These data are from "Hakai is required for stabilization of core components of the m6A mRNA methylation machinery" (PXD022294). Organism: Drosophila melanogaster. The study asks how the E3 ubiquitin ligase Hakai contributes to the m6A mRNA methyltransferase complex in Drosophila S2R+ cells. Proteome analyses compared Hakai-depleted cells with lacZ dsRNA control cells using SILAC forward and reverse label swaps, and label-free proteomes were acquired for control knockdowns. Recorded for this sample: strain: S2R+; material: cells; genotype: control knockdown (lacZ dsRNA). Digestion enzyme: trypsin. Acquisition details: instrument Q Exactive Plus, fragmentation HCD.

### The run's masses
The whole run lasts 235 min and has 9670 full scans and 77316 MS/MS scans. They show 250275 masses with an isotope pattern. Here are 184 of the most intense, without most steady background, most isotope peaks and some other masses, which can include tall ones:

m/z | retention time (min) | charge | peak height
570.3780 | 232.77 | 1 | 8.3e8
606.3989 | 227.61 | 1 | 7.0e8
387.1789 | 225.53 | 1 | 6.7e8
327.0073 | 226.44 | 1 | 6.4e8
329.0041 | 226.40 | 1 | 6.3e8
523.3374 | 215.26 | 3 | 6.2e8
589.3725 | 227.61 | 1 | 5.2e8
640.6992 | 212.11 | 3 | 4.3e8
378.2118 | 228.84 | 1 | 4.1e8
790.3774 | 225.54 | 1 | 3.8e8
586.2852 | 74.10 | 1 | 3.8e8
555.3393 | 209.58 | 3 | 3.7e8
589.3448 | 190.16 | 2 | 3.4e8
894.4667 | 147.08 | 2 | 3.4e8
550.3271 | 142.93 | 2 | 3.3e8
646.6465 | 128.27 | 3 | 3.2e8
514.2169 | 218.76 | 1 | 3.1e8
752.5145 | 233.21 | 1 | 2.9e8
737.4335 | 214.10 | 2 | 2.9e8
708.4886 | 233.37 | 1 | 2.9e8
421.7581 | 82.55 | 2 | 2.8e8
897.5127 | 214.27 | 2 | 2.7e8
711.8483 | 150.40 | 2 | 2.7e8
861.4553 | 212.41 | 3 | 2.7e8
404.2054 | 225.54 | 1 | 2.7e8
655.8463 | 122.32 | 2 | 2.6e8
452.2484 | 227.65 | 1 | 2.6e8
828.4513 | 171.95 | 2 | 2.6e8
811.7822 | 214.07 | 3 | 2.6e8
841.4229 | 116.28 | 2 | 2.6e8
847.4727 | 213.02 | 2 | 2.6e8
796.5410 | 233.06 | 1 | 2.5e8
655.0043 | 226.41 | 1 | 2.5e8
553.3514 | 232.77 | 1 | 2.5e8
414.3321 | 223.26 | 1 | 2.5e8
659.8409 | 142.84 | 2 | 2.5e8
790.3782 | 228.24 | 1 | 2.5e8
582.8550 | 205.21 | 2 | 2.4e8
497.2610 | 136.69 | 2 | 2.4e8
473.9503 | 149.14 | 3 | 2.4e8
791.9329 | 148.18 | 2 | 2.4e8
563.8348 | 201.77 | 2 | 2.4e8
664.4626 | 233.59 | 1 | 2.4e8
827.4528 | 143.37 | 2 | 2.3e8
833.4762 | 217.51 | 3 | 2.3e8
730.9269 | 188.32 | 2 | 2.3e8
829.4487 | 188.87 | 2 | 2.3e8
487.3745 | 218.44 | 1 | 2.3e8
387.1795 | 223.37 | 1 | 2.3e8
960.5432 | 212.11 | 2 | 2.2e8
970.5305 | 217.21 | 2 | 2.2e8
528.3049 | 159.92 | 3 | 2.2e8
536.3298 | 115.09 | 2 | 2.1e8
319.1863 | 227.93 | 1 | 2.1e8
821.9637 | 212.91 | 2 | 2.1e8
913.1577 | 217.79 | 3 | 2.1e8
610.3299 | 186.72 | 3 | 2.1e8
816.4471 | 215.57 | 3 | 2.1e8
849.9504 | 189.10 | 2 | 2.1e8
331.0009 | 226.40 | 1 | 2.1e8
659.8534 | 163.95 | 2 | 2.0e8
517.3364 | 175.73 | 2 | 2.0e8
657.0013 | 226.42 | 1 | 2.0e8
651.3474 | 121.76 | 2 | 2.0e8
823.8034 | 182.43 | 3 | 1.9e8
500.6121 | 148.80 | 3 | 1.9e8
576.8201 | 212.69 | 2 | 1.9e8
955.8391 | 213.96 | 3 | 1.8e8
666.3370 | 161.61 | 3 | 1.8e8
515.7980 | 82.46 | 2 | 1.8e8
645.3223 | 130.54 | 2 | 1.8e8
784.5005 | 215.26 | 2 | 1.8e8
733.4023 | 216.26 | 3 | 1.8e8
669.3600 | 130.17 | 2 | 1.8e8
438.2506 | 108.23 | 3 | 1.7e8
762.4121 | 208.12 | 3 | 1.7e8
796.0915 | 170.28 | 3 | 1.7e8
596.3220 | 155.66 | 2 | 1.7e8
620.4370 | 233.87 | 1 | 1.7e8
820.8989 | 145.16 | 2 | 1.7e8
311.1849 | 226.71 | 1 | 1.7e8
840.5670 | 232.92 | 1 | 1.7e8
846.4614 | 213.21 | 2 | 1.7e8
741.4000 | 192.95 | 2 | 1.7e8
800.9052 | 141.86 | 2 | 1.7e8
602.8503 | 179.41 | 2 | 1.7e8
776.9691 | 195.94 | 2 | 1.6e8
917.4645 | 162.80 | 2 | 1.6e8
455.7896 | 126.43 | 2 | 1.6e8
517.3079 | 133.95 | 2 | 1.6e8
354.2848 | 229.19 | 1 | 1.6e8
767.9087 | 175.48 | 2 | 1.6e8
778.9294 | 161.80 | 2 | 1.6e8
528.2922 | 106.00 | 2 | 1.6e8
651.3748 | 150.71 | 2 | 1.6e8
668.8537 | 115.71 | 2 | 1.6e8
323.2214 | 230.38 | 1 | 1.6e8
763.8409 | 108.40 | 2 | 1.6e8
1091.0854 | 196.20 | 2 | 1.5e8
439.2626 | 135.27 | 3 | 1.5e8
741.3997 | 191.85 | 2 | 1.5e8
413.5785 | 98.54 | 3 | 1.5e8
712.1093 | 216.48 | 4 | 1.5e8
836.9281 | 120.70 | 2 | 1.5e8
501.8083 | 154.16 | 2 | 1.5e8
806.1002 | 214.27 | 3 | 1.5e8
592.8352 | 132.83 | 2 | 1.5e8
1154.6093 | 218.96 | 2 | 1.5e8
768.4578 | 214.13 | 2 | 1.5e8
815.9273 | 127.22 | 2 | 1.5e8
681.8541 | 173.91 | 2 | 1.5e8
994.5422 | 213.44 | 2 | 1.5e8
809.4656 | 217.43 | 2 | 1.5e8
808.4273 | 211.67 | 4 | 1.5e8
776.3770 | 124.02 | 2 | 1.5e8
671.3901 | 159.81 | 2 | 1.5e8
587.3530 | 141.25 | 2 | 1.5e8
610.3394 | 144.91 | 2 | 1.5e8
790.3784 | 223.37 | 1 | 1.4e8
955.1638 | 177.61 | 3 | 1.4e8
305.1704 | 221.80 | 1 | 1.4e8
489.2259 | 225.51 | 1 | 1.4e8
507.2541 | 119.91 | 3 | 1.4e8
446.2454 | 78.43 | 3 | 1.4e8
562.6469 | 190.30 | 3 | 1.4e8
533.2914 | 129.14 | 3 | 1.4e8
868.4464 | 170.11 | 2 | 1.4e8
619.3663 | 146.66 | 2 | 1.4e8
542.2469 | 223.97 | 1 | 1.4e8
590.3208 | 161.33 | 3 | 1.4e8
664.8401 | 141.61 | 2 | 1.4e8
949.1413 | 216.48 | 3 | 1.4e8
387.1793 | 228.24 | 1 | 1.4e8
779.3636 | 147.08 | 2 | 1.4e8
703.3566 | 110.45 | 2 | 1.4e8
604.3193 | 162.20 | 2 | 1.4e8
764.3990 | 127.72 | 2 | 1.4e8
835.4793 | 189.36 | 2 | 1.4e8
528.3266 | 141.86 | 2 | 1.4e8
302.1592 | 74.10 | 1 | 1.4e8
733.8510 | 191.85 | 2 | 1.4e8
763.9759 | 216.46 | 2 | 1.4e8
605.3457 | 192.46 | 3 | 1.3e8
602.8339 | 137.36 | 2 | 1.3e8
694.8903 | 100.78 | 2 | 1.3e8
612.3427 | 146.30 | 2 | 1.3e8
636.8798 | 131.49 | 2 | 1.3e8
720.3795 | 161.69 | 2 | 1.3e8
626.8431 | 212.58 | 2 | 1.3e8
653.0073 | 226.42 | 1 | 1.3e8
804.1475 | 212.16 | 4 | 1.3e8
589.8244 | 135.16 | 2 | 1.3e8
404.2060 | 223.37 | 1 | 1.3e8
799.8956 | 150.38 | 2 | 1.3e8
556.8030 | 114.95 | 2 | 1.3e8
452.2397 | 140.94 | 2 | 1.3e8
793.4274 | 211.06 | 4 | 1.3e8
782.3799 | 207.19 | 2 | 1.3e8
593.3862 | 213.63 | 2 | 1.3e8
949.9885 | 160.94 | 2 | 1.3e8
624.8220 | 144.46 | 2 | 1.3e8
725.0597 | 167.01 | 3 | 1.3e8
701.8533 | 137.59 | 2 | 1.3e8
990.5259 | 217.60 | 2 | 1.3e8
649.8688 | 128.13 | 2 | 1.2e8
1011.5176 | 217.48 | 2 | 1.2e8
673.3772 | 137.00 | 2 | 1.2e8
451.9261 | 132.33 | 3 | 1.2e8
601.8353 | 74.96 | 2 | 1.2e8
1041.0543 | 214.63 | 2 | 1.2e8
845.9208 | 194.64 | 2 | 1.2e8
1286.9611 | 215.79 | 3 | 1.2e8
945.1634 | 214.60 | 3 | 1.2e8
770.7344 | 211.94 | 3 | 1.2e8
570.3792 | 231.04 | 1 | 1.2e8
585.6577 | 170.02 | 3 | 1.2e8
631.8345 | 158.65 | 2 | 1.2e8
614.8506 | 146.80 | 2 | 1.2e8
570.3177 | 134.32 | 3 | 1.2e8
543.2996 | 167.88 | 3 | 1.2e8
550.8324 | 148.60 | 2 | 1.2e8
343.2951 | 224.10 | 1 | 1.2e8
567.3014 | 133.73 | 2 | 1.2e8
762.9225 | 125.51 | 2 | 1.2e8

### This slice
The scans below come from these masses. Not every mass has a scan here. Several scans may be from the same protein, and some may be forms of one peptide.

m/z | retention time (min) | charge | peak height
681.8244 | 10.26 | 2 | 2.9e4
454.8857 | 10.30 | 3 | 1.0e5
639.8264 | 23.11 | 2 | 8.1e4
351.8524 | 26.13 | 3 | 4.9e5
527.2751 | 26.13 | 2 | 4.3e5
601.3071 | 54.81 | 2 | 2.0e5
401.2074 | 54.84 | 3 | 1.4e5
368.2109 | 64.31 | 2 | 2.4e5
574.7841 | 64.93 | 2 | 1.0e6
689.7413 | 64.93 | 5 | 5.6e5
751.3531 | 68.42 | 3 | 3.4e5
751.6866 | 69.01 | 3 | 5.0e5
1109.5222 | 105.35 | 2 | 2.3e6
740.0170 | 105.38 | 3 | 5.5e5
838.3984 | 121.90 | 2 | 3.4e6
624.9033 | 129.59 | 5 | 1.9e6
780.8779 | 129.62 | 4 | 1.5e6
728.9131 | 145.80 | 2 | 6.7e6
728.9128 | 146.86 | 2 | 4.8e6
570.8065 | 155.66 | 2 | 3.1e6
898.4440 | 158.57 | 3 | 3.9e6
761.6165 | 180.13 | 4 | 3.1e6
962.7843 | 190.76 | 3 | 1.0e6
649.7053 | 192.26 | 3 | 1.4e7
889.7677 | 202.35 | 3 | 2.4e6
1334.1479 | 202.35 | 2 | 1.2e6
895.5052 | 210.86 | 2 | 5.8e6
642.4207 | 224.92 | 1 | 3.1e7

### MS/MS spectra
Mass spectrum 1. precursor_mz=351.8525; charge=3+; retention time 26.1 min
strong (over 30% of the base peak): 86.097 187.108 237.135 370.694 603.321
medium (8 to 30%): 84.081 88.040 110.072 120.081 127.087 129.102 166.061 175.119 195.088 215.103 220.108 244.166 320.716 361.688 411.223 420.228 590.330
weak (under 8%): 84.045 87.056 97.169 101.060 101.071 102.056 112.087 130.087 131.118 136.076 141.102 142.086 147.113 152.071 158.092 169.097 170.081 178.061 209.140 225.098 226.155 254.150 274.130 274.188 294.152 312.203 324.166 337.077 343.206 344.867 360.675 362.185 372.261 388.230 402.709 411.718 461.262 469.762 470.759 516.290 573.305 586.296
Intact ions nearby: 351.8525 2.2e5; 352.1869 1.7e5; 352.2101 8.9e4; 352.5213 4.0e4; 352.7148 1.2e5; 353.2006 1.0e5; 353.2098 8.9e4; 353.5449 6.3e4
Annotated peaks:
ion	m/z
y(1)+	175.119
y(2)+	274.188
y(3)+	388.230
y(4)+	516.290
y(5)+	603.321
y(6)++	370.694
y(7)++	420.228
y(8)++	469.762
b(2)+	215.103
y(1)-NH3+	158.092
y(5)-NH3+	586.296
y(6)-H2O++	361.688
y(7)-H2O++	411.223
y(7)-NH3++	411.718
a(1)+	88.040
a(2)+	187.108
int. VH-CO	209.140
int. HS	225.098
int. VH	237.135
int. VHS	324.166
imm(Q-NH3)	84.045
imm(N)	87.056
imm(Q)	101.071
imm(H)	110.072
imm(R-NH3)	112.087
Rank 1: DVVHSQNVR, 0.99

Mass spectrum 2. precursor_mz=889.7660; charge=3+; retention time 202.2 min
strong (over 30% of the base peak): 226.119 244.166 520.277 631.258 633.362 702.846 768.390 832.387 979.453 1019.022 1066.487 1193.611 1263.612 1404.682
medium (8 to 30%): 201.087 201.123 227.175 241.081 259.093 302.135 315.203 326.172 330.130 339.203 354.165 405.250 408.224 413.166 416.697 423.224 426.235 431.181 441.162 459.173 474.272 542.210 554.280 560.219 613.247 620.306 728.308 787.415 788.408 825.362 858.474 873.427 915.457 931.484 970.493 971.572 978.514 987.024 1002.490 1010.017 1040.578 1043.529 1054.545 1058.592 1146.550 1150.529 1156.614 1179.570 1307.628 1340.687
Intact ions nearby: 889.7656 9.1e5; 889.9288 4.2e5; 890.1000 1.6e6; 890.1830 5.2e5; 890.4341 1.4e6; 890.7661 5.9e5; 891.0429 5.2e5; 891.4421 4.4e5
Annotated peaks:
ion	m/z
y(2)+	244.166
y(3)+	315.203
y(6)+	620.306
y(8)+	832.387
y(8)++	416.697
y(9)+	979.453
y(10)+	1066.487
y(11)+	1179.570
y(12)+	1307.628
y(13)+	1404.682
y(13)++	702.846
y(18)++	970.493
y(19)++	1019.022
y(20)++	1054.545
b(3)+	302.135
b(4)+	431.181
b(5)+	560.219
b(6)+	631.258
b(7)+	728.308
b(8)+	825.362
b(11)+	1150.529
b(12)+	1263.612
y(8)-CH4SO+	768.390
y(9)-CH4SO+	915.457
y(10)-CH4SO+	1002.490
y(13)-CH4SO+	1340.687
y(19)-CH4SO++	987.024
y(19)-H2O++	1010.017
b(4)-H2O+	413.166
b(5)-H2O+	542.210
b(6)-H2O+	613.247
int. AE	201.087
int. IS	201.123
int. PQ	226.119
int. EE-H2O	241.081
int. EE	259.093
int. PLD	326.172
int. AEE	330.130
int. LPQ	339.203
int. PPPL	405.250
int. PPLD	423.224
int. PQIS	426.235
int. AEEE	459.173
int. PPPLD	520.277
int. PPPLDL	633.362
Rank 1: TAEEEAPPPLDLPQISFPDM[Oxidation]ASAPK, 0.99

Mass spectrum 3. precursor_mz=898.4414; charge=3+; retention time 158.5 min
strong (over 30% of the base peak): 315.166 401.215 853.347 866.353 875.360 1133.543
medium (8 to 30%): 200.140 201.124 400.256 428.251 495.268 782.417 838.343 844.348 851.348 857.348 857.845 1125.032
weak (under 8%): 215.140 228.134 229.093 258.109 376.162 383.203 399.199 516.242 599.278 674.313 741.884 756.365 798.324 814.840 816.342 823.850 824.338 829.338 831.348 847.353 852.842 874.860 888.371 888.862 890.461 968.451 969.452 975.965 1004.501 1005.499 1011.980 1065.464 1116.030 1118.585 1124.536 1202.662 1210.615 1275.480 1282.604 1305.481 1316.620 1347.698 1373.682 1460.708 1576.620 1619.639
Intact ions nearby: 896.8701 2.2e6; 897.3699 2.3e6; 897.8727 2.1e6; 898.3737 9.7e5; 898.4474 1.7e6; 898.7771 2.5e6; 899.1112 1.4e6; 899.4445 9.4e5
Annotated peaks:
ion	m/z
y(4)+	495.268
y(7)+	782.417
y(11)+	1210.615
y(12)+	1373.682
y(13)+	1460.708
y(22)++	1133.543
b(2)+	201.124
b(3)+	315.166
b(4)+	428.251
y(22)-H2O++	1124.536
y(22)-NH3++	1125.032
a(4)+	400.256
Rank 1: SLNIPFGGSSTATSYNNSLSSLPNHK, 0.90

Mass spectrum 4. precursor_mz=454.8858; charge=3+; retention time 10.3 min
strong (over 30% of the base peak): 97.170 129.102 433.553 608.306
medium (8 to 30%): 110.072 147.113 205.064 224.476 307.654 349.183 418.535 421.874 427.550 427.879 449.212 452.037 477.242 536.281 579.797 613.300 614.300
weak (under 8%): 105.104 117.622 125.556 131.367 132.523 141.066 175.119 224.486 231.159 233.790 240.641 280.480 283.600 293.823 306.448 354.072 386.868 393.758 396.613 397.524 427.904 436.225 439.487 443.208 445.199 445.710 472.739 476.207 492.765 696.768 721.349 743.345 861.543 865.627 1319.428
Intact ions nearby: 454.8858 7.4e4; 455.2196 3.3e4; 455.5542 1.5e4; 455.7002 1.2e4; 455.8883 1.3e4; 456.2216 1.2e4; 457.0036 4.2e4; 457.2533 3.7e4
Annotated peaks:
ion	m/z
y(1)+	175.119
y(3)+	349.183
y(4)+	477.242
y(5)+	614.300
y(5)++	307.654
y(6)+	743.345
y(7)++	436.225
y(8)++	492.765
y(9)++	536.281
y(10)++	579.797
y(10)+++	386.868
y(11)++	608.306
b(2)+	205.064
b(2)-CH4SO+	141.066
precursor-CH4SO+++	433.553
precursor-NH3+++	449.212
imm(H)	110.072
Rank 1: M[Oxidation]GSSIKEHQSSR, 0.99

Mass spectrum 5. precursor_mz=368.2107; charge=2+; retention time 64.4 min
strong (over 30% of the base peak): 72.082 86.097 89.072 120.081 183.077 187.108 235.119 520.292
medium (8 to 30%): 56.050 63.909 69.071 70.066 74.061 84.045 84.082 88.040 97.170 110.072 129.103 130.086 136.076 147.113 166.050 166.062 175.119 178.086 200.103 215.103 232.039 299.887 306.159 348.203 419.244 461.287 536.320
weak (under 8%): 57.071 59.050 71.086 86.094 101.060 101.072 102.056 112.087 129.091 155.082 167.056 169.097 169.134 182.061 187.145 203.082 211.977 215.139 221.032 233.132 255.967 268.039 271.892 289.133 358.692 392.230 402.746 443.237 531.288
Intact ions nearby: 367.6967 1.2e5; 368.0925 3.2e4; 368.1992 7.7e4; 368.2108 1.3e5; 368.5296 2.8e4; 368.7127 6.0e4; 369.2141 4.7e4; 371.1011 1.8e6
Annotated peaks:
ion	m/z
y(5)+	536.320
b(2)+	200.103
b(2)-NH3+	183.077
int. PHL	348.203
int. PHLL	461.287
imm(P)	70.066
imm(Q-NH3)	84.045
imm(L/I)	86.097
imm(Q)	101.072
imm(H)	110.072
Rank 1: AQPHLLG, 0.55 / something unlisted, 0.45

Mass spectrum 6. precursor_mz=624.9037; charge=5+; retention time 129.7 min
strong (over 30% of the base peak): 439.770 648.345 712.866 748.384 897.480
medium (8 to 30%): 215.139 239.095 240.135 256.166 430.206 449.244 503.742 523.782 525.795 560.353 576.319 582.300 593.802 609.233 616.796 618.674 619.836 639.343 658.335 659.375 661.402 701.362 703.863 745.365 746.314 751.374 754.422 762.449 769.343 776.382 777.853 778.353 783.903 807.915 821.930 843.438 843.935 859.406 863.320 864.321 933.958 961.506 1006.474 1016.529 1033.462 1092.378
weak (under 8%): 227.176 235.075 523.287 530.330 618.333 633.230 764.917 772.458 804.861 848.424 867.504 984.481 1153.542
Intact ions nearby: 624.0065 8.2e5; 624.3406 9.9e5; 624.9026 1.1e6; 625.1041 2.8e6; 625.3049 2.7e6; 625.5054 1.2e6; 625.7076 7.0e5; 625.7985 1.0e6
Annotated peaks:
ion	m/z
y(7)++	439.770
y(9)++	525.795
y(10)++	576.319
y(11)++	619.836
y(12)++	648.345
y(13)++	712.866
y(14)++	748.384
y(15)++	783.903
y(16)++	848.424
y(18)++	933.958
y(19)++	984.481
b(5)+	582.300
b(6)+	745.365
b(7)+	859.406
b(7)++	430.206
b(8)+	1006.474
b(8)++	503.742
b(9)+	1153.542
b(13)++	777.853
y(12)-H2O++	639.343
y(13)-H2O++	703.863
b(13)-NH3++	769.343
b(14)-NH3++	804.861
b(13)++ isotope	778.353
Rank 1: QREPAYNFFTGNEAAEGSTGDLPHSIRR, 0.99

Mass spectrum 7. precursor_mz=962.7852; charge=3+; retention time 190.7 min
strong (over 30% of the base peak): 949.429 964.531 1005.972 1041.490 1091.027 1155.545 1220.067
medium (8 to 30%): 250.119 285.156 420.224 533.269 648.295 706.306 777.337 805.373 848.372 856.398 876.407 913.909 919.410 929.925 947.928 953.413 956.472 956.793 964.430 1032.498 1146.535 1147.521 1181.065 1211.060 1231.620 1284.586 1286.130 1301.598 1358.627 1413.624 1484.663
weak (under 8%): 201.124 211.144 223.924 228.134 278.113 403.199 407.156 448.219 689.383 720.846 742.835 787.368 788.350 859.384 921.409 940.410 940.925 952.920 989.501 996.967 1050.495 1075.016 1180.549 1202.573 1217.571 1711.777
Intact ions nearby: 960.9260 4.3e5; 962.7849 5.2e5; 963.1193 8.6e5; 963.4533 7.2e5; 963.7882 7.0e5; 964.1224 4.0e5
Annotated peaks:
ion	m/z
y(4)+	533.269
y(5)+	648.295
y(6)+	777.337
y(7)+	848.372
y(8)+	919.410
y(9)+	1032.498
y(10)+	1147.521
y(11)+	1284.586
y(12)+	1413.624
y(13)+	1484.663
y(13)++	742.835
y(15)+	1711.777
y(15)++	856.398
y(16)++	913.909
y(17)++	949.429
y(18)++	1005.972
y(19)++	1041.490
y(20)++	1091.027
y(21)++	1155.545
y(22)++	1220.067
y(23)++	1301.598
y(24)++	1358.627
b(3)+	285.156
b(4)+	448.219
b(6)+	706.306
b(7)+	805.373
b(8)+	876.407
b(9)+	989.501
y(17)-NH3++	940.925
y(18)-H2O++	996.967
y(21)-H2O++	1146.535
y(22)-H2O++	1211.060
b(7)-H2O+	787.368
b(7)-NH3+	788.350
b(8)-NH3+	859.384
a(4)+	420.224
int. LN	228.134
int. NY-CO	250.119
int. NY	278.113
int. NYE	407.156
Rank 1: GLNYEEVALADNIAEHDLAAEDEQTR, 0.99

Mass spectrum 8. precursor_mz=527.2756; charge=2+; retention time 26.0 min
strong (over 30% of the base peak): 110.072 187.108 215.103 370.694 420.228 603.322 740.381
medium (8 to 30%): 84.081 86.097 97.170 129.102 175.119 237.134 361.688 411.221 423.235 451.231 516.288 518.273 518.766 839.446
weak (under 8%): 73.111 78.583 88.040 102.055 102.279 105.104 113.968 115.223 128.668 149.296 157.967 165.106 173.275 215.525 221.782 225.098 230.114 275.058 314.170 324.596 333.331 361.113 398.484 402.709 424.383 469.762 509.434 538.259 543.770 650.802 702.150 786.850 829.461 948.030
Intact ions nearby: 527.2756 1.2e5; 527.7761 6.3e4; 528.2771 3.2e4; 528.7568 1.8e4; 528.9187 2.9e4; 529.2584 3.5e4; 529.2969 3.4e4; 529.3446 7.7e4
Same neutral mass as scan 1, at another charge and at about the same time. Recurring here: that scan's b(2)+, y(1)+, y(4)+, y(5)+, y(6)++, y(7)++ and y(8)++.
Annotated peaks:
ion	m/z
y(1)+	175.119
y(4)+	516.288
y(5)+	603.322
y(6)+	740.381
y(6)++	370.694
y(7)+	839.446
y(7)++	420.228
y(8)++	469.762
b(2)+	215.103
b(3)+	314.170
b(4)+	451.231
b(5)+	538.259
y(6)-H2O++	361.688
y(7)-H2O++	411.221
a(1)+	88.040
a(2)+	187.108
a(4)+	423.235
precursor-H2O++	518.273
precursor-NH3++	518.766
int. HS	225.098
int. VH	237.134
imm(H)	110.072
Rank 1: DVVHSQNVR, 0.99

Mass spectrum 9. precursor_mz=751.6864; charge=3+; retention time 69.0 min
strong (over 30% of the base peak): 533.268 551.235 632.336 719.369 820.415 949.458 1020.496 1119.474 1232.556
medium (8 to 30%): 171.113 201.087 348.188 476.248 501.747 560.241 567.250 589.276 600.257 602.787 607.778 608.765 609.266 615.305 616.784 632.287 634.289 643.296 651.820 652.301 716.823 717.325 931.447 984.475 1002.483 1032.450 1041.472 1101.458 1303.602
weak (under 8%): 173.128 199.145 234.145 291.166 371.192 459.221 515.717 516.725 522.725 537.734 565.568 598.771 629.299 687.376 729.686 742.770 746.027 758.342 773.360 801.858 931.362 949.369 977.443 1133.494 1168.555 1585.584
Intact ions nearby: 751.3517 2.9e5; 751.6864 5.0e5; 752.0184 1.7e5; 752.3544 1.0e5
Annotated peaks:
ion	m/z
y(2)+	234.145
y(3)+	291.166
y(4)+	348.188
y(5)+	476.248
y(6)+	533.268
y(7)+	632.336
y(8)+	719.369
y(9)+	820.415
y(10)+	949.458
y(11)+	1020.496
y(21)++	1041.472
b(2)+	171.113
b(5)+	589.276
b(7)+	773.360
b(10)+	1032.450
b(10)++	516.725
b(11)+	1119.474
b(11)++	560.241
b(12)+	1232.556
b(12)++	616.784
b(13)+	1303.602
b(13)++	652.301
b(14)++	716.823
y(5)-NH3+	459.221
y(7)-NH3+	615.305
y(10)-H2O+	931.447
y(11)-H2O+	1002.483
y(11)-H2O++	501.747
b(11)-H2O+	1101.458
b(11)-H2O++	551.235
b(12)-CH4SO+	1168.555
b(12)-H2O++	607.778
b(13)-H2O++	643.296
b(15)-H2O++	758.342
b(16)-H2O++	801.858
int. AE	201.087
b(14)++ isotope	717.325
Rank 1: AVDM[Oxidation]RPSDSGSLAETSVGQGGSK at M+1, 0.99

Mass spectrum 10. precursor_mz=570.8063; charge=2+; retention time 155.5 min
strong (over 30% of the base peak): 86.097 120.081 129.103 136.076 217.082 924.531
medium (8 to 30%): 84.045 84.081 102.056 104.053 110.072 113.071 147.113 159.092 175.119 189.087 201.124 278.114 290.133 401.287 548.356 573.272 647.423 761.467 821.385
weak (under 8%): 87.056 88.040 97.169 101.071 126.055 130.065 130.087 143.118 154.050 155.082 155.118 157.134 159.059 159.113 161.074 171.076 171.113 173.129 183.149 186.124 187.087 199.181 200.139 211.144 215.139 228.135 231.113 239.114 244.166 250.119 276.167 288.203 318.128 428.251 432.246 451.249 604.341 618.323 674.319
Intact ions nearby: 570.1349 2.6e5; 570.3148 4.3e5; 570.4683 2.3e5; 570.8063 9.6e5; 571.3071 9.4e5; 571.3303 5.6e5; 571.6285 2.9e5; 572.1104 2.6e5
Annotated peaks:
ion	m/z
y(1)+	175.119
y(2)+	288.203
y(3)+	401.287
y(4)+	548.356
y(5)+	647.423
y(6)+	761.467
y(7)+	924.531
b(2)+	217.082
a(2)+	189.087
int. YN-CO	250.119
int. YN	278.114
imm(E-H2O)	84.045
imm(L/I)	86.097
imm(N)	87.056
imm(E)	102.056
imm(F)	120.081
imm(Y)	136.076
Rank 1: SEYNVFLLR, 0.99

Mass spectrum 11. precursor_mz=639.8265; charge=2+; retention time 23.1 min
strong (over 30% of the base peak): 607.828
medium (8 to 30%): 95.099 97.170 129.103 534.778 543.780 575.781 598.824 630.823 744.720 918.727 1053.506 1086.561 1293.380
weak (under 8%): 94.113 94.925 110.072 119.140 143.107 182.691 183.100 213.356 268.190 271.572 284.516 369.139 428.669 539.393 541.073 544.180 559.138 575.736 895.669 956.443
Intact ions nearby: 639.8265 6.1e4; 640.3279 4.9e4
Annotated peaks:
ion	m/z
y(10)+	1053.506
y(11)++	575.781
y(11)-CH4SO+	1086.561
y(11)-CH4SO++	543.780
precursor-CH4SO++	607.828
precursor-H2O++	630.823
Rank 1: KPGTGLSNTTM[Oxidation]R, 0.60 / something unlisted, 0.40

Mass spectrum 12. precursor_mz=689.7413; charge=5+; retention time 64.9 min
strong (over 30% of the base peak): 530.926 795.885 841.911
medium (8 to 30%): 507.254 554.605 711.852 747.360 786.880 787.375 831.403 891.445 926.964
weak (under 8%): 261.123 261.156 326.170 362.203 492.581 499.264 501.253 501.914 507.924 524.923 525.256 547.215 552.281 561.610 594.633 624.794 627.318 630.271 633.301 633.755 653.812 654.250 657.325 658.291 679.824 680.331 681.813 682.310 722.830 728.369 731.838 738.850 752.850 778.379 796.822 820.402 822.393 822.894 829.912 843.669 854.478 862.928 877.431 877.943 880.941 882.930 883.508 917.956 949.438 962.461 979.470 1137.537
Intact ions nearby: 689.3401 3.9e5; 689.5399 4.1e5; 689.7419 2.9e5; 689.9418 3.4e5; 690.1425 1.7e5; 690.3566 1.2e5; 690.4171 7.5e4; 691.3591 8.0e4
Annotated peaks:
ion	m/z
y(2)+	261.156
y(3)+	362.203
y(4)+	499.264
y(5)+	627.318
y(6)+	728.369
y(8)+	979.470
y(10)+	1137.537
y(11)++	633.301
y(13)++	747.360
y(14)++	795.885
y(14)+++	530.926
y(15)++	831.403
y(15)+++	554.605
y(16)++	880.941
y(17)++	962.461
b(14)++	711.852
b(15)+++	507.254
b(16)++	841.911
b(16)+++	561.610
b(17)++	891.445
b(17)+++	594.633
b(18)++	926.964
y(11)-NH3++	624.794
y(12)-H2O++	681.813
y(12)-NH3++	682.310
y(13)-NH3++	738.850
y(14)-H2O++	786.880
y(14)-NH3++	787.375
y(15)-H2O++	822.393
y(15)-NH3++	822.894
b(7)-NH3+	654.250
b(17)-NH3++	882.930
b(18)-H2O++	917.956
int. PY	261.123
int. PID	326.170
Rank 1: AGGENNQEKPKPTAPYVAPIDQSANHTQHTNK at M+2, 0.90

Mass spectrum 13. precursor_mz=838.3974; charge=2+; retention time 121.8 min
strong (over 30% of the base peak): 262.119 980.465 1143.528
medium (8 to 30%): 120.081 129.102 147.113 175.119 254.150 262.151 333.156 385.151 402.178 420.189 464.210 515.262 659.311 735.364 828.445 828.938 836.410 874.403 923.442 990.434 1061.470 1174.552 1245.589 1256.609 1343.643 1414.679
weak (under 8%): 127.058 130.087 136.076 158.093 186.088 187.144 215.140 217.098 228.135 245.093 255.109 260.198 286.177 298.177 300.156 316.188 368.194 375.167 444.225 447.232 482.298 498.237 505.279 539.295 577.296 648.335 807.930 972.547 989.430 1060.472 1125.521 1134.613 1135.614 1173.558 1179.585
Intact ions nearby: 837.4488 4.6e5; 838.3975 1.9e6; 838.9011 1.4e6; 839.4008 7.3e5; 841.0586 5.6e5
Annotated peaks:
ion	m/z
y(1)+	175.119
y(2)+	262.151
y(4)+	464.210
y(5)+	577.296
y(6)+	648.335
y(7)+	735.364
y(8)+	836.410
y(9)+	923.442
y(10)+	980.465
y(11)+	1143.528
y(12)+	1256.609
y(13)+	1343.643
y(14)+	1414.679
b(2)+	262.119
b(3)+	333.156
b(4)+	420.189
y(1)-NH3+	158.093
y(11)-H2O+	1125.521
b(2)-NH3+	245.093
b(4)-H2O+	402.178
b(5)-H2O+	515.262
int. NA	186.088
imm(F)	120.081
imm(Y)	136.076
Rank 1: FNASIYGSTSALSDSR, 0.99
Looks chimeric with: TITIALADGGTPDNTGR, charge 2, m/z 836.93; its peaks: b(2)+ 215.140, b(3)+ 316.188, y(4)+ 447.232, y(6)+ 659.311, y(9)+ 874.403, y(10)+ 989.430, y(11)+ 1060.472, y(12)+ 1173.558

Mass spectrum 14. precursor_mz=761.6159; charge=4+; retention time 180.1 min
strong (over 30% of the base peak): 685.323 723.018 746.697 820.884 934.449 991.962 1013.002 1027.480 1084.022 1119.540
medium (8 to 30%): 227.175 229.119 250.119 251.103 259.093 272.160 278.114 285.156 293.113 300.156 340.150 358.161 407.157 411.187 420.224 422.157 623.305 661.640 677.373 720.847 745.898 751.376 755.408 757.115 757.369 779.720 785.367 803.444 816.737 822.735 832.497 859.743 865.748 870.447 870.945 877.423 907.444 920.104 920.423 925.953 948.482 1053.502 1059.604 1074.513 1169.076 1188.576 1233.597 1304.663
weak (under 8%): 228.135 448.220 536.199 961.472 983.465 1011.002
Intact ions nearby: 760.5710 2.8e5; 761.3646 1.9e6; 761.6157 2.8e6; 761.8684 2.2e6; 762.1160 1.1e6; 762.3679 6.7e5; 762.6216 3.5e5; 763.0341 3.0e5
Annotated peaks:
ion	m/z
y(12)++	720.847
y(13)++	785.367
y(14)++	820.884
y(15)++	877.423
y(16)++	934.449
y(16)+++	623.305
y(17)++	991.962
y(17)+++	661.640
y(18)++	1027.480
y(18)+++	685.323
y(19)++	1084.022
y(19)+++	723.018
y(20)++	1119.540
y(20)+++	746.697
y(21)++	1169.076
y(21)+++	779.720
y(22)++	1233.597
y(22)+++	822.735
y(23)+++	865.748
y(24)+++	920.104
b(3)+	285.156
b(4)+	448.220
a(4)+	420.224
precursor-NH3++++	757.115
int. LN	228.135
int. EV	229.119
int. NY-CO	250.119
int. EE	259.093
int. NY	278.114
int. YE	293.113
int. EVA	300.156
int. EEV-H2O	340.150
int. EEV	358.161
int. NYE	407.157
int. YEE	422.157
int. NYEE	536.199
precursor-NH3++++ isotope	757.369
Rank 1: GLNYEEVALADNIAEHDLAAEDEQTRR at M+1, 0.99

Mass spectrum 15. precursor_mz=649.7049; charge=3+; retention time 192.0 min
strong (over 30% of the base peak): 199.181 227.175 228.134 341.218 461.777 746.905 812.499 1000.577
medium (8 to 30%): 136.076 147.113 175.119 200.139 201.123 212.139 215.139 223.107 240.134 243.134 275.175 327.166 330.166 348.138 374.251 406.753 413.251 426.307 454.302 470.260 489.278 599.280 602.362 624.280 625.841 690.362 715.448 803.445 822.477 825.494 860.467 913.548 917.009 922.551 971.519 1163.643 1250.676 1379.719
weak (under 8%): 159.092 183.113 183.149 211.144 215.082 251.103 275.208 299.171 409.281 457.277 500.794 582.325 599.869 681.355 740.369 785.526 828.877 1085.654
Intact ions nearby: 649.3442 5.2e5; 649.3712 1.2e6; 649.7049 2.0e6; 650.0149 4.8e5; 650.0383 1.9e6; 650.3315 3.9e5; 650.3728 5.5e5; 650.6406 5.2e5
Annotated peaks:
ion	m/z
y(1)+	175.119
y(3)+	374.251
y(4)+	489.278
y(5)+	602.362
y(6)+	715.448
y(7)+	812.499
y(7)++	406.753
y(8)+	913.548
y(8)++	457.277
y(9)+	1000.577
y(9)++	500.794
y(10)+	1163.643
y(10)++	582.325
y(11)+	1250.676
y(11)++	625.841
y(12)+	1379.719
y(12)++	690.362
y(13)++	746.905
y(14)++	803.445
y(15)++	860.467
y(16)++	917.009
b(2)+	227.175
b(3)+	341.218
b(4)+	454.302
y(12)-H2O++	681.355
a(2)+	199.181
a(4)+	426.307
int. PL-CO	183.149
int. AK	200.139
int. PL	211.144
int. LE-CO	215.139
int. SY-CO	223.107
int. LN	228.134
int. LE	243.134
int. SY	251.103
int. LES	330.166
int. NLLE	470.260
imm(Y)	136.076
Rank 1: ILNLLESYSTPLIDAKR at M+1, 0.99

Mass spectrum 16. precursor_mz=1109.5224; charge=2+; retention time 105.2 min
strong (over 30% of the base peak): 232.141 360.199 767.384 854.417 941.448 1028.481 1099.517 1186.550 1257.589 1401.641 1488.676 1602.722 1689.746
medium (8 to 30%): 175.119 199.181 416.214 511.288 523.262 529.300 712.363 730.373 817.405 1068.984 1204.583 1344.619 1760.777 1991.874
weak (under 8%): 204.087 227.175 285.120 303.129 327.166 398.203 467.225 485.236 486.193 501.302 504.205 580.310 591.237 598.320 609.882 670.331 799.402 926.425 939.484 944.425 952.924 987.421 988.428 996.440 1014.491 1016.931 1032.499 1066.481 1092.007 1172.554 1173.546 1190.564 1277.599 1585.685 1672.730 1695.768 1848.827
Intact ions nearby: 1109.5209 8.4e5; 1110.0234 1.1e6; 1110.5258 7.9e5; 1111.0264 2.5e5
Annotated peaks:
ion	m/z
y(1)+	175.119
y(2)+	232.141
y(3)+	360.199
y(4)+	523.262
y(5)+	670.331
y(6)+	767.384
y(7)+	854.417
y(8)+	941.448
y(9)+	1028.481
y(10)+	1099.517
y(11)+	1186.550
y(12)+	1257.589
y(13)+	1344.619
y(14)+	1401.641
y(15)+	1488.676
y(16)+	1602.722
y(17)+	1689.746
y(18)+	1760.777
y(20)++	952.924
y(21)+	1991.874
y(21)++	996.440
b(2)+	227.175
b(6)+	529.300
b(8)+	730.373
b(9)+	817.405
b(12)+	1032.499
b(14)+	1190.564
b(15)+	1277.599
y(16)-NH3+	1585.685
y(17)-NH3+	1672.730
b(6)-H2O+	511.288
b(7)-H2O+	598.320
b(8)-H2O+	712.363
b(9)-H2O+	799.402
b(11)-NH3+	944.425
b(12)-H2O+	1014.491
b(14)-H2O+	1172.554
b(14)-NH3+	1173.546
a(2)+	199.181
a(6)+	501.302
int. SGSA	303.129
Rank 1: LLSGSASNSGSASASSSPFYQGR, 0.99

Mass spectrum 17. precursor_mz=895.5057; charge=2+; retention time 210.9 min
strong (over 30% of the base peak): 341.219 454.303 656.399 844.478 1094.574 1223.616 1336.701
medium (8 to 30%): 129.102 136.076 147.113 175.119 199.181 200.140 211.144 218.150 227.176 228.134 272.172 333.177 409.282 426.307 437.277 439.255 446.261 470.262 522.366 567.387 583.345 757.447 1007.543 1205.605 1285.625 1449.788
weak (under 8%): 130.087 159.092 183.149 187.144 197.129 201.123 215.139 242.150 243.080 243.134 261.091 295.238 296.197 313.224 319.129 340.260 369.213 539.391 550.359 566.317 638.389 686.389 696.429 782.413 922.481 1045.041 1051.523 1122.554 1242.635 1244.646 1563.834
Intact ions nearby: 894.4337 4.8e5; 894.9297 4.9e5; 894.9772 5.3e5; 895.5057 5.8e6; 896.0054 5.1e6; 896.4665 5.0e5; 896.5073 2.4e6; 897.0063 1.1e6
Annotated peaks:
ion	m/z
y(1)+	147.113
y(2)+	218.150
y(3)+	333.177
y(4)+	446.261
y(6)+	656.399
y(7)+	757.447
y(8)+	844.478
y(9)+	1007.543
y(10)+	1094.574
y(11)+	1223.616
y(12)+	1336.701
y(13)+	1449.788
y(14)+	1563.834
y(14)++	782.413
b(2)+	227.176
b(3)+	341.219
b(4)+	454.303
b(5)+	567.387
b(6)+	696.429
y(1)-H2O+	129.102
y(1)-NH3+	130.087
y(2)-H2O+	200.140
y(2)-NH3+	201.123
y(6)-H2O+	638.389
y(11)-H2O+	1205.605
b(4)-NH3+	437.277
b(5)-NH3+	550.359
a(2)+	199.181
a(3)+	313.224
a(4)+	426.307
a(5)+	539.391
int. PL-CO	183.149
int. PL	211.144
int. LE-CO	215.139
int. LN	228.134
int. LE	243.134
int. PLID	439.255
int. NLLE	470.262
imm(Y)	136.076
Rank 1: ILNLLESYSTPLIDAK, 0.90

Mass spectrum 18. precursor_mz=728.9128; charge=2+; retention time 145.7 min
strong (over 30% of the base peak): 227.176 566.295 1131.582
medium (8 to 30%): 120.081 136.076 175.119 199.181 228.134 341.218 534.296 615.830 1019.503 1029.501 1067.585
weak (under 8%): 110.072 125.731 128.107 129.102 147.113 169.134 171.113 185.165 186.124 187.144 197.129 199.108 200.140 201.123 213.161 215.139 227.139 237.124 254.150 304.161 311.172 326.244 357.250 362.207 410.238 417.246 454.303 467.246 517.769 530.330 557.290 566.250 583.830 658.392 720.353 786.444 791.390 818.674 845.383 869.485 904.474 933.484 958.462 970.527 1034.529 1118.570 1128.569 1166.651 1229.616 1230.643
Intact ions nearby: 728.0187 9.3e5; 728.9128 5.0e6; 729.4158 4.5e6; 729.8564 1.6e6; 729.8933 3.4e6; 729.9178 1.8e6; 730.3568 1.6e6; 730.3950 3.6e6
Annotated peaks:
ion	m/z
y(1)+	175.119
y(2)+	304.161
y(3)+	417.246
y(4)+	530.330
y(5)+	658.392
y(6)+	786.444
y(7)+	933.484
y(7)++	467.246
y(8)+	1034.529
y(8)++	517.769
y(9)+	1131.582
y(9)++	566.295
y(10)+	1230.643
y(10)++	615.830
b(2)+	227.176
b(3)+	326.244
y(7)-CH4SO+	869.485
y(8)-CH4SO+	970.527
y(9)-CH4SO+	1067.585
y(9)-CH4SO++	534.296
y(9)-H2O++	557.290
y(10)-CH4SO+	1166.651
y(10)-CH4SO++	583.830
a(2)+	199.181
int. VP-CO	169.134
int. PT-CO	171.113
int. LV-CO	185.165
int. VP	197.129
int. PT	199.108
int. LV	213.161
Rank 1: LLVPTM[Oxidation]QQLLER, 0.99
Looks chimeric with: LNLVDLAGSENVSK, charge 2, m/z 729.89; its peaks: y(1)+ 147.113, b(2)+ 228.134, b(3)+ 341.218, y(7)+ 720.353, y(8)+ 791.390, y(9)+ 904.474, y(10)+ 1019.503, y(11)+ 1118.570

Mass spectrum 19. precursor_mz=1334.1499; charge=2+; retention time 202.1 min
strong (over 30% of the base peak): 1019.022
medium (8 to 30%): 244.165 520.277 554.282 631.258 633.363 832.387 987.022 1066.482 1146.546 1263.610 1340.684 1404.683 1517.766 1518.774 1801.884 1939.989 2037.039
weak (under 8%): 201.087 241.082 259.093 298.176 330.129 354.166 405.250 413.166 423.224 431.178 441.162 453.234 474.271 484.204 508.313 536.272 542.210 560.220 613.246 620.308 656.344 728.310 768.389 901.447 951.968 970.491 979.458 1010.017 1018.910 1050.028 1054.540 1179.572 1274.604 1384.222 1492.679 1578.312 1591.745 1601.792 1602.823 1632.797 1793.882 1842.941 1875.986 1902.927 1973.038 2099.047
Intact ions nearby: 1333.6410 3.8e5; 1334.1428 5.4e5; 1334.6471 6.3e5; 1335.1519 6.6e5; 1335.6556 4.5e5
The same neutral mass as scan 2, in a different charge state and at about the same time. The peaks in common include scan 2's y(8)+, y(9)+, y(10)+, y(11)+, y(13)+, y(18)++, y(19)++ and y(20)++.
Annotated peaks:
ion	m/z
y(2)+	244.165
y(6)+	620.308
y(8)+	832.387
y(9)+	979.458
y(10)+	1066.482
y(11)+	1179.572
y(13)+	1404.683
y(14)+	1517.766
y(15)+	1632.797
y(17)+	1842.941
y(18)+	1939.989
y(18)++	970.491
y(19)+	2037.039
y(19)++	1019.022
y(20)++	1054.540
b(4)+	431.178
b(5)+	560.220
b(6)+	631.258
b(7)+	728.310
b(12)+	1263.610
y(3)-NH3+	298.176
y(8)-CH4SO+	768.389
y(13)-CH4SO+	1340.684
y(18)-CH4SO+	1875.986
y(19)-CH4SO+	1973.038
y(19)-CH4SO++	987.022
y(19)-H2O++	1010.017
b(4)-H2O+	413.166
b(5)-H2O+	542.210
b(6)-H2O+	613.246
int. AE	201.087
int. EE-H2O	241.082
int. EE	259.093
int. AEE	330.129
int. PPPL	405.250
int. PPLD	423.224
int. PPPLD	520.277
int. PPPLDL	633.363
y(14)+ isotope	1518.774
Rank 1: TAEEEAPPPLDLPQISFPDM[Oxidation]ASAPK, 0.99

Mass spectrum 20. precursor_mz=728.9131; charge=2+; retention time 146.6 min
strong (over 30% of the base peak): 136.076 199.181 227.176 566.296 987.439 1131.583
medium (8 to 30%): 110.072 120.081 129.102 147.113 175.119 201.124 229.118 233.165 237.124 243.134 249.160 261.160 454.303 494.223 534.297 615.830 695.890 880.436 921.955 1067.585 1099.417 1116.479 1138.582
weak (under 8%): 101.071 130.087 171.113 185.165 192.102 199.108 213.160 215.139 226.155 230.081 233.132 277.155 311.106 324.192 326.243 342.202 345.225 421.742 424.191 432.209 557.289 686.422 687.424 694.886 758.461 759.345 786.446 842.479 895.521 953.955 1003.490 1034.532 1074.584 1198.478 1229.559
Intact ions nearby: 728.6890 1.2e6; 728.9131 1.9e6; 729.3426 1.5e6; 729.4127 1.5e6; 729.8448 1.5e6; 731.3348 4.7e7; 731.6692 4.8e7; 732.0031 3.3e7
The same precursor as scan 18. The peaks in common include that scan's b(2)+, b(3)+, y(1)+, y(6)+, y(8)+, y(9)+, y(9)++ and y(10)++.
Annotated peaks:
ion	m/z
y(1)+	175.119
y(6)+	786.446
y(8)+	1034.532
y(9)+	1131.583
y(9)++	566.296
y(10)++	615.830
b(2)+	227.176
b(3)+	326.243
y(9)-CH4SO+	1067.585
y(9)-CH4SO++	534.297
y(9)-H2O++	557.289
a(2)+	199.181
imm(Q)	101.071
Rank 1: LLVPTM[Oxidation]QQLLER, 0.90

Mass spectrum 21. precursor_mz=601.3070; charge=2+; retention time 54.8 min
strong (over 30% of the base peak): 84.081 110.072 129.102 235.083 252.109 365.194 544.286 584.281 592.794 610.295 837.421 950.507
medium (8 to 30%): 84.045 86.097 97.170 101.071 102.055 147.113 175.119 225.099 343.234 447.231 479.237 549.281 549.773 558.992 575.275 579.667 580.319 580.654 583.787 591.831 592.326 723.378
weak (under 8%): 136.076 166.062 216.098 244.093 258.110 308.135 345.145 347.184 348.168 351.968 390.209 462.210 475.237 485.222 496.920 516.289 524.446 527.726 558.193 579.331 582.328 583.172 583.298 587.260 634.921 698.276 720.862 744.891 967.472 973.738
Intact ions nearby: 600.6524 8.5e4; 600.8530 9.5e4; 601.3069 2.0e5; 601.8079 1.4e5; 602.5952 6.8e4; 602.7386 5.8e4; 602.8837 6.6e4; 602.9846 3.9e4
Annotated peaks:
ion	m/z
y(1)+	175.119
y(3)+	390.209
y(4)+	447.231
y(5)+	610.295
y(6)+	723.378
y(7)+	837.421
y(8)+	950.507
y(9)++	544.286
b(2)+	252.109
b(3)+	365.194
b(4)+	479.237
b(5)+	592.326
b(2)-NH3+	235.083
b(3)-H2O+	347.184
b(3)-NH3+	348.168
b(4)-NH3+	462.210
precursor-NH3++	592.794
int. SQ	216.098
imm(Q-NH3)	84.045
imm(L/I)	86.097
imm(Q)	101.071
imm(H)	110.072
imm(Y)	136.076
Rank 1: NHLNLYGSQR, 0.99

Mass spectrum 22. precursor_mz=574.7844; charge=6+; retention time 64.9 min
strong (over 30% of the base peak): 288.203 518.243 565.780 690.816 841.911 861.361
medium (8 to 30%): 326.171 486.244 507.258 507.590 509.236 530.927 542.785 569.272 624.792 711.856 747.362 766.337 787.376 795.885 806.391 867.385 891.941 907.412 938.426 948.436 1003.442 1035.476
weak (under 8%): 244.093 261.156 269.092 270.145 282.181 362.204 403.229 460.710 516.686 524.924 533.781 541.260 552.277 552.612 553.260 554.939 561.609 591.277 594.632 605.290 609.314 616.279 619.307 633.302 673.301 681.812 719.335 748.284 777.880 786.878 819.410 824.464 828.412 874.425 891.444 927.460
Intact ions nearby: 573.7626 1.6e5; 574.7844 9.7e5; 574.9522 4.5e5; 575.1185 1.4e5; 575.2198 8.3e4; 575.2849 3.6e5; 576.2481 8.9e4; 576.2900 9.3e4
Annotated peaks:
ion	m/z
y(2)+	261.156
y(3)+	362.204
y(10)++	569.272
y(11)++	633.302
y(12)++	690.816
y(13)++	747.362
y(14)++	795.885
y(14)+++	530.927
b(14)++	711.856
b(15)+++	507.258
b(16)++	841.911
b(16)+++	561.609
b(17)++	891.444
b(17)+++	594.632
y(5)-H2O+	609.314
y(11)-NH3++	624.792
y(12)-H2O++	681.812
y(14)-H2O++	786.878
y(14)-NH3++	787.376
int. GGE	244.093
int. PTA	270.145
int. API	282.181
int. PID	326.171
int. PIDQS	541.260
b(15)+++ isotope	507.590
b(17)++ isotope	891.941
Rank 1: AGGENNQEKPKPTAPYVAPIDQSANHTQHTNK at M+1, 0.90

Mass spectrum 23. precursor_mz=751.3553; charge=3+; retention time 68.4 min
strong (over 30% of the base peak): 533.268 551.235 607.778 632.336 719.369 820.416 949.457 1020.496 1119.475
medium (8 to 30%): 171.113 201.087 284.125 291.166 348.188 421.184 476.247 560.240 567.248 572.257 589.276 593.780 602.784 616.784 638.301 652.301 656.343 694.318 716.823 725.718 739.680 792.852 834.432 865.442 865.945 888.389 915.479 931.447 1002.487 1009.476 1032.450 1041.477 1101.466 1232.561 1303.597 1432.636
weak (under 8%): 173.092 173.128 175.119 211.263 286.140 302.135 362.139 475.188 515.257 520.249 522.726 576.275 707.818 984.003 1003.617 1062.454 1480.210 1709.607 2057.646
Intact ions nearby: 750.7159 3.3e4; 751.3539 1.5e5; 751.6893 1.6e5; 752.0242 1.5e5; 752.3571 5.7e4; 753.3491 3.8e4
Annotated peaks:
ion	m/z
y(3)+	291.166
y(4)+	348.188
y(5)+	476.247
y(6)+	533.268
y(7)+	632.336
y(8)+	719.369
y(9)+	820.416
y(10)+	949.457
y(11)+	1020.496
y(21)++	1041.477
b(2)+	171.113
b(3)+	286.140
b(5)+	589.276
b(8)+	888.389
b(10)+	1032.450
b(11)+	1119.475
b(11)++	560.240
b(12)+	1232.561
b(12)++	616.784
b(13)+	1303.597
b(13)++	652.301
b(14)+	1432.636
b(14)++	716.823
y(6)-H2O+	515.257
y(10)-H2O+	931.447
y(11)-H2O+	1002.487
y(21)-CH4SO++	1009.476
b(11)-H2O+	1101.466
b(11)-H2O++	551.235
b(12)-H2O++	607.778
b(14)-H2O++	707.818
int. AE-CO	173.092
int. AE	201.087
int. AET-H2O	284.125
int. AET	302.135
int. VDM[Oxidation]	362.139
Rank 1: AVDM[Oxidation]RPSDSGSLAETSVGQGGSK, 0.99

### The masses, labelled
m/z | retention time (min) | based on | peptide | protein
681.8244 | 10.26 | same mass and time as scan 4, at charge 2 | M[Oxidation]GSSIKEHQSSR | Nup153
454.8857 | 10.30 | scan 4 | M[Oxidation]GSSIKEHQSSR | Nup153
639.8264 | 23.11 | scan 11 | KPGTGLSNTTM[Oxidation]R (uncertain) | Nup153, if the peptide is right
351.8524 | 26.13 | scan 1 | DVVHSQNVR | Nup153
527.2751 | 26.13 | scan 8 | DVVHSQNVR | Nup153
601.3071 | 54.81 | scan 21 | NHLNLYGSQR | Nup153
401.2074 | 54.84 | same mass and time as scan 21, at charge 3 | NHLNLYGSQR | Nup153
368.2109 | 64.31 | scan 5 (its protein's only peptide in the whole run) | AQPHLLG (uncertain) | SPARC, if the peptide is right (rests on one peptide)
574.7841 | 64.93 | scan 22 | AGGENNQEKPKPTAPYVAPIDQSANHTQHTNK at M+1 | Nup153
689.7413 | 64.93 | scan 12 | AGGENNQEKPKPTAPYVAPIDQSANHTQHTNK at M+2 | Nup153
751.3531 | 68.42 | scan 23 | AVDM[Oxidation]RPSDSGSLAETSVGQGGSK | Nup153
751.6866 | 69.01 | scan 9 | AVDM[Oxidation]RPSDSGSLAETSVGQGGSK at M+1 | Nup153
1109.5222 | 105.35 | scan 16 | LLSGSASNSGSASASSSPFYQGR | Nup153
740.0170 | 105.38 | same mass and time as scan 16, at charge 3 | LLSGSASNSGSASASSSPFYQGR | Nup153
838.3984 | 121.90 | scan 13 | FNASIYGSTSALSDSR | Nup153
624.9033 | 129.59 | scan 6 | QREPAYNFFTGNEAAEGSTGDLPHSIRR | Nup153
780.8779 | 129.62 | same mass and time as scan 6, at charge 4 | QREPAYNFFTGNEAAEGSTGDLPHSIRR | Nup153
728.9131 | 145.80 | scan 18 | LLVPTM[Oxidation]QQLLER | Nup153
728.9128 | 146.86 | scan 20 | LLVPTM[Oxidation]QQLLER | Nup153
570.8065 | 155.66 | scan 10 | SEYNVFLLR | Nup153
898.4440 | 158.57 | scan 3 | SLNIPFGGSSTATSYNNSLSSLPNHK | Nup153
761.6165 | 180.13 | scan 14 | GLNYEEVALADNIAEHDLAAEDEQTRR at M+1 | Nup153
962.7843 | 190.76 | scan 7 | GLNYEEVALADNIAEHDLAAEDEQTR | Nup153
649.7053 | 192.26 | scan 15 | ILNLLESYSTPLIDAKR at M+1 | Nup153
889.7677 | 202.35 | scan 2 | TAEEEAPPPLDLPQISFPDM[Oxidation]ASAPK | Nup153
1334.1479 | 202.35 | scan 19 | TAEEEAPPPLDLPQISFPDM[Oxidation]ASAPK | Nup153
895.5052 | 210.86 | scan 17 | ILNLLESYSTPLIDAK | Nup153
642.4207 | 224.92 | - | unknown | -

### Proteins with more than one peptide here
- Scans 1, 2, 3, 4, 6, 7, 8, 9, 10, 12, 13, 14, 15, 16, 17, 18, 19, 20, 21, 22 and 23: 16 peptides of Nuclear pore complex protein Nup153 (Nup153, Q9VXE6). These scans cover residues 136-171, 273-336, 483-521, 575-597, 610-638, 676-687, 699-739 and 755-779 of its 1883 residues. Scan 11 may belong here too.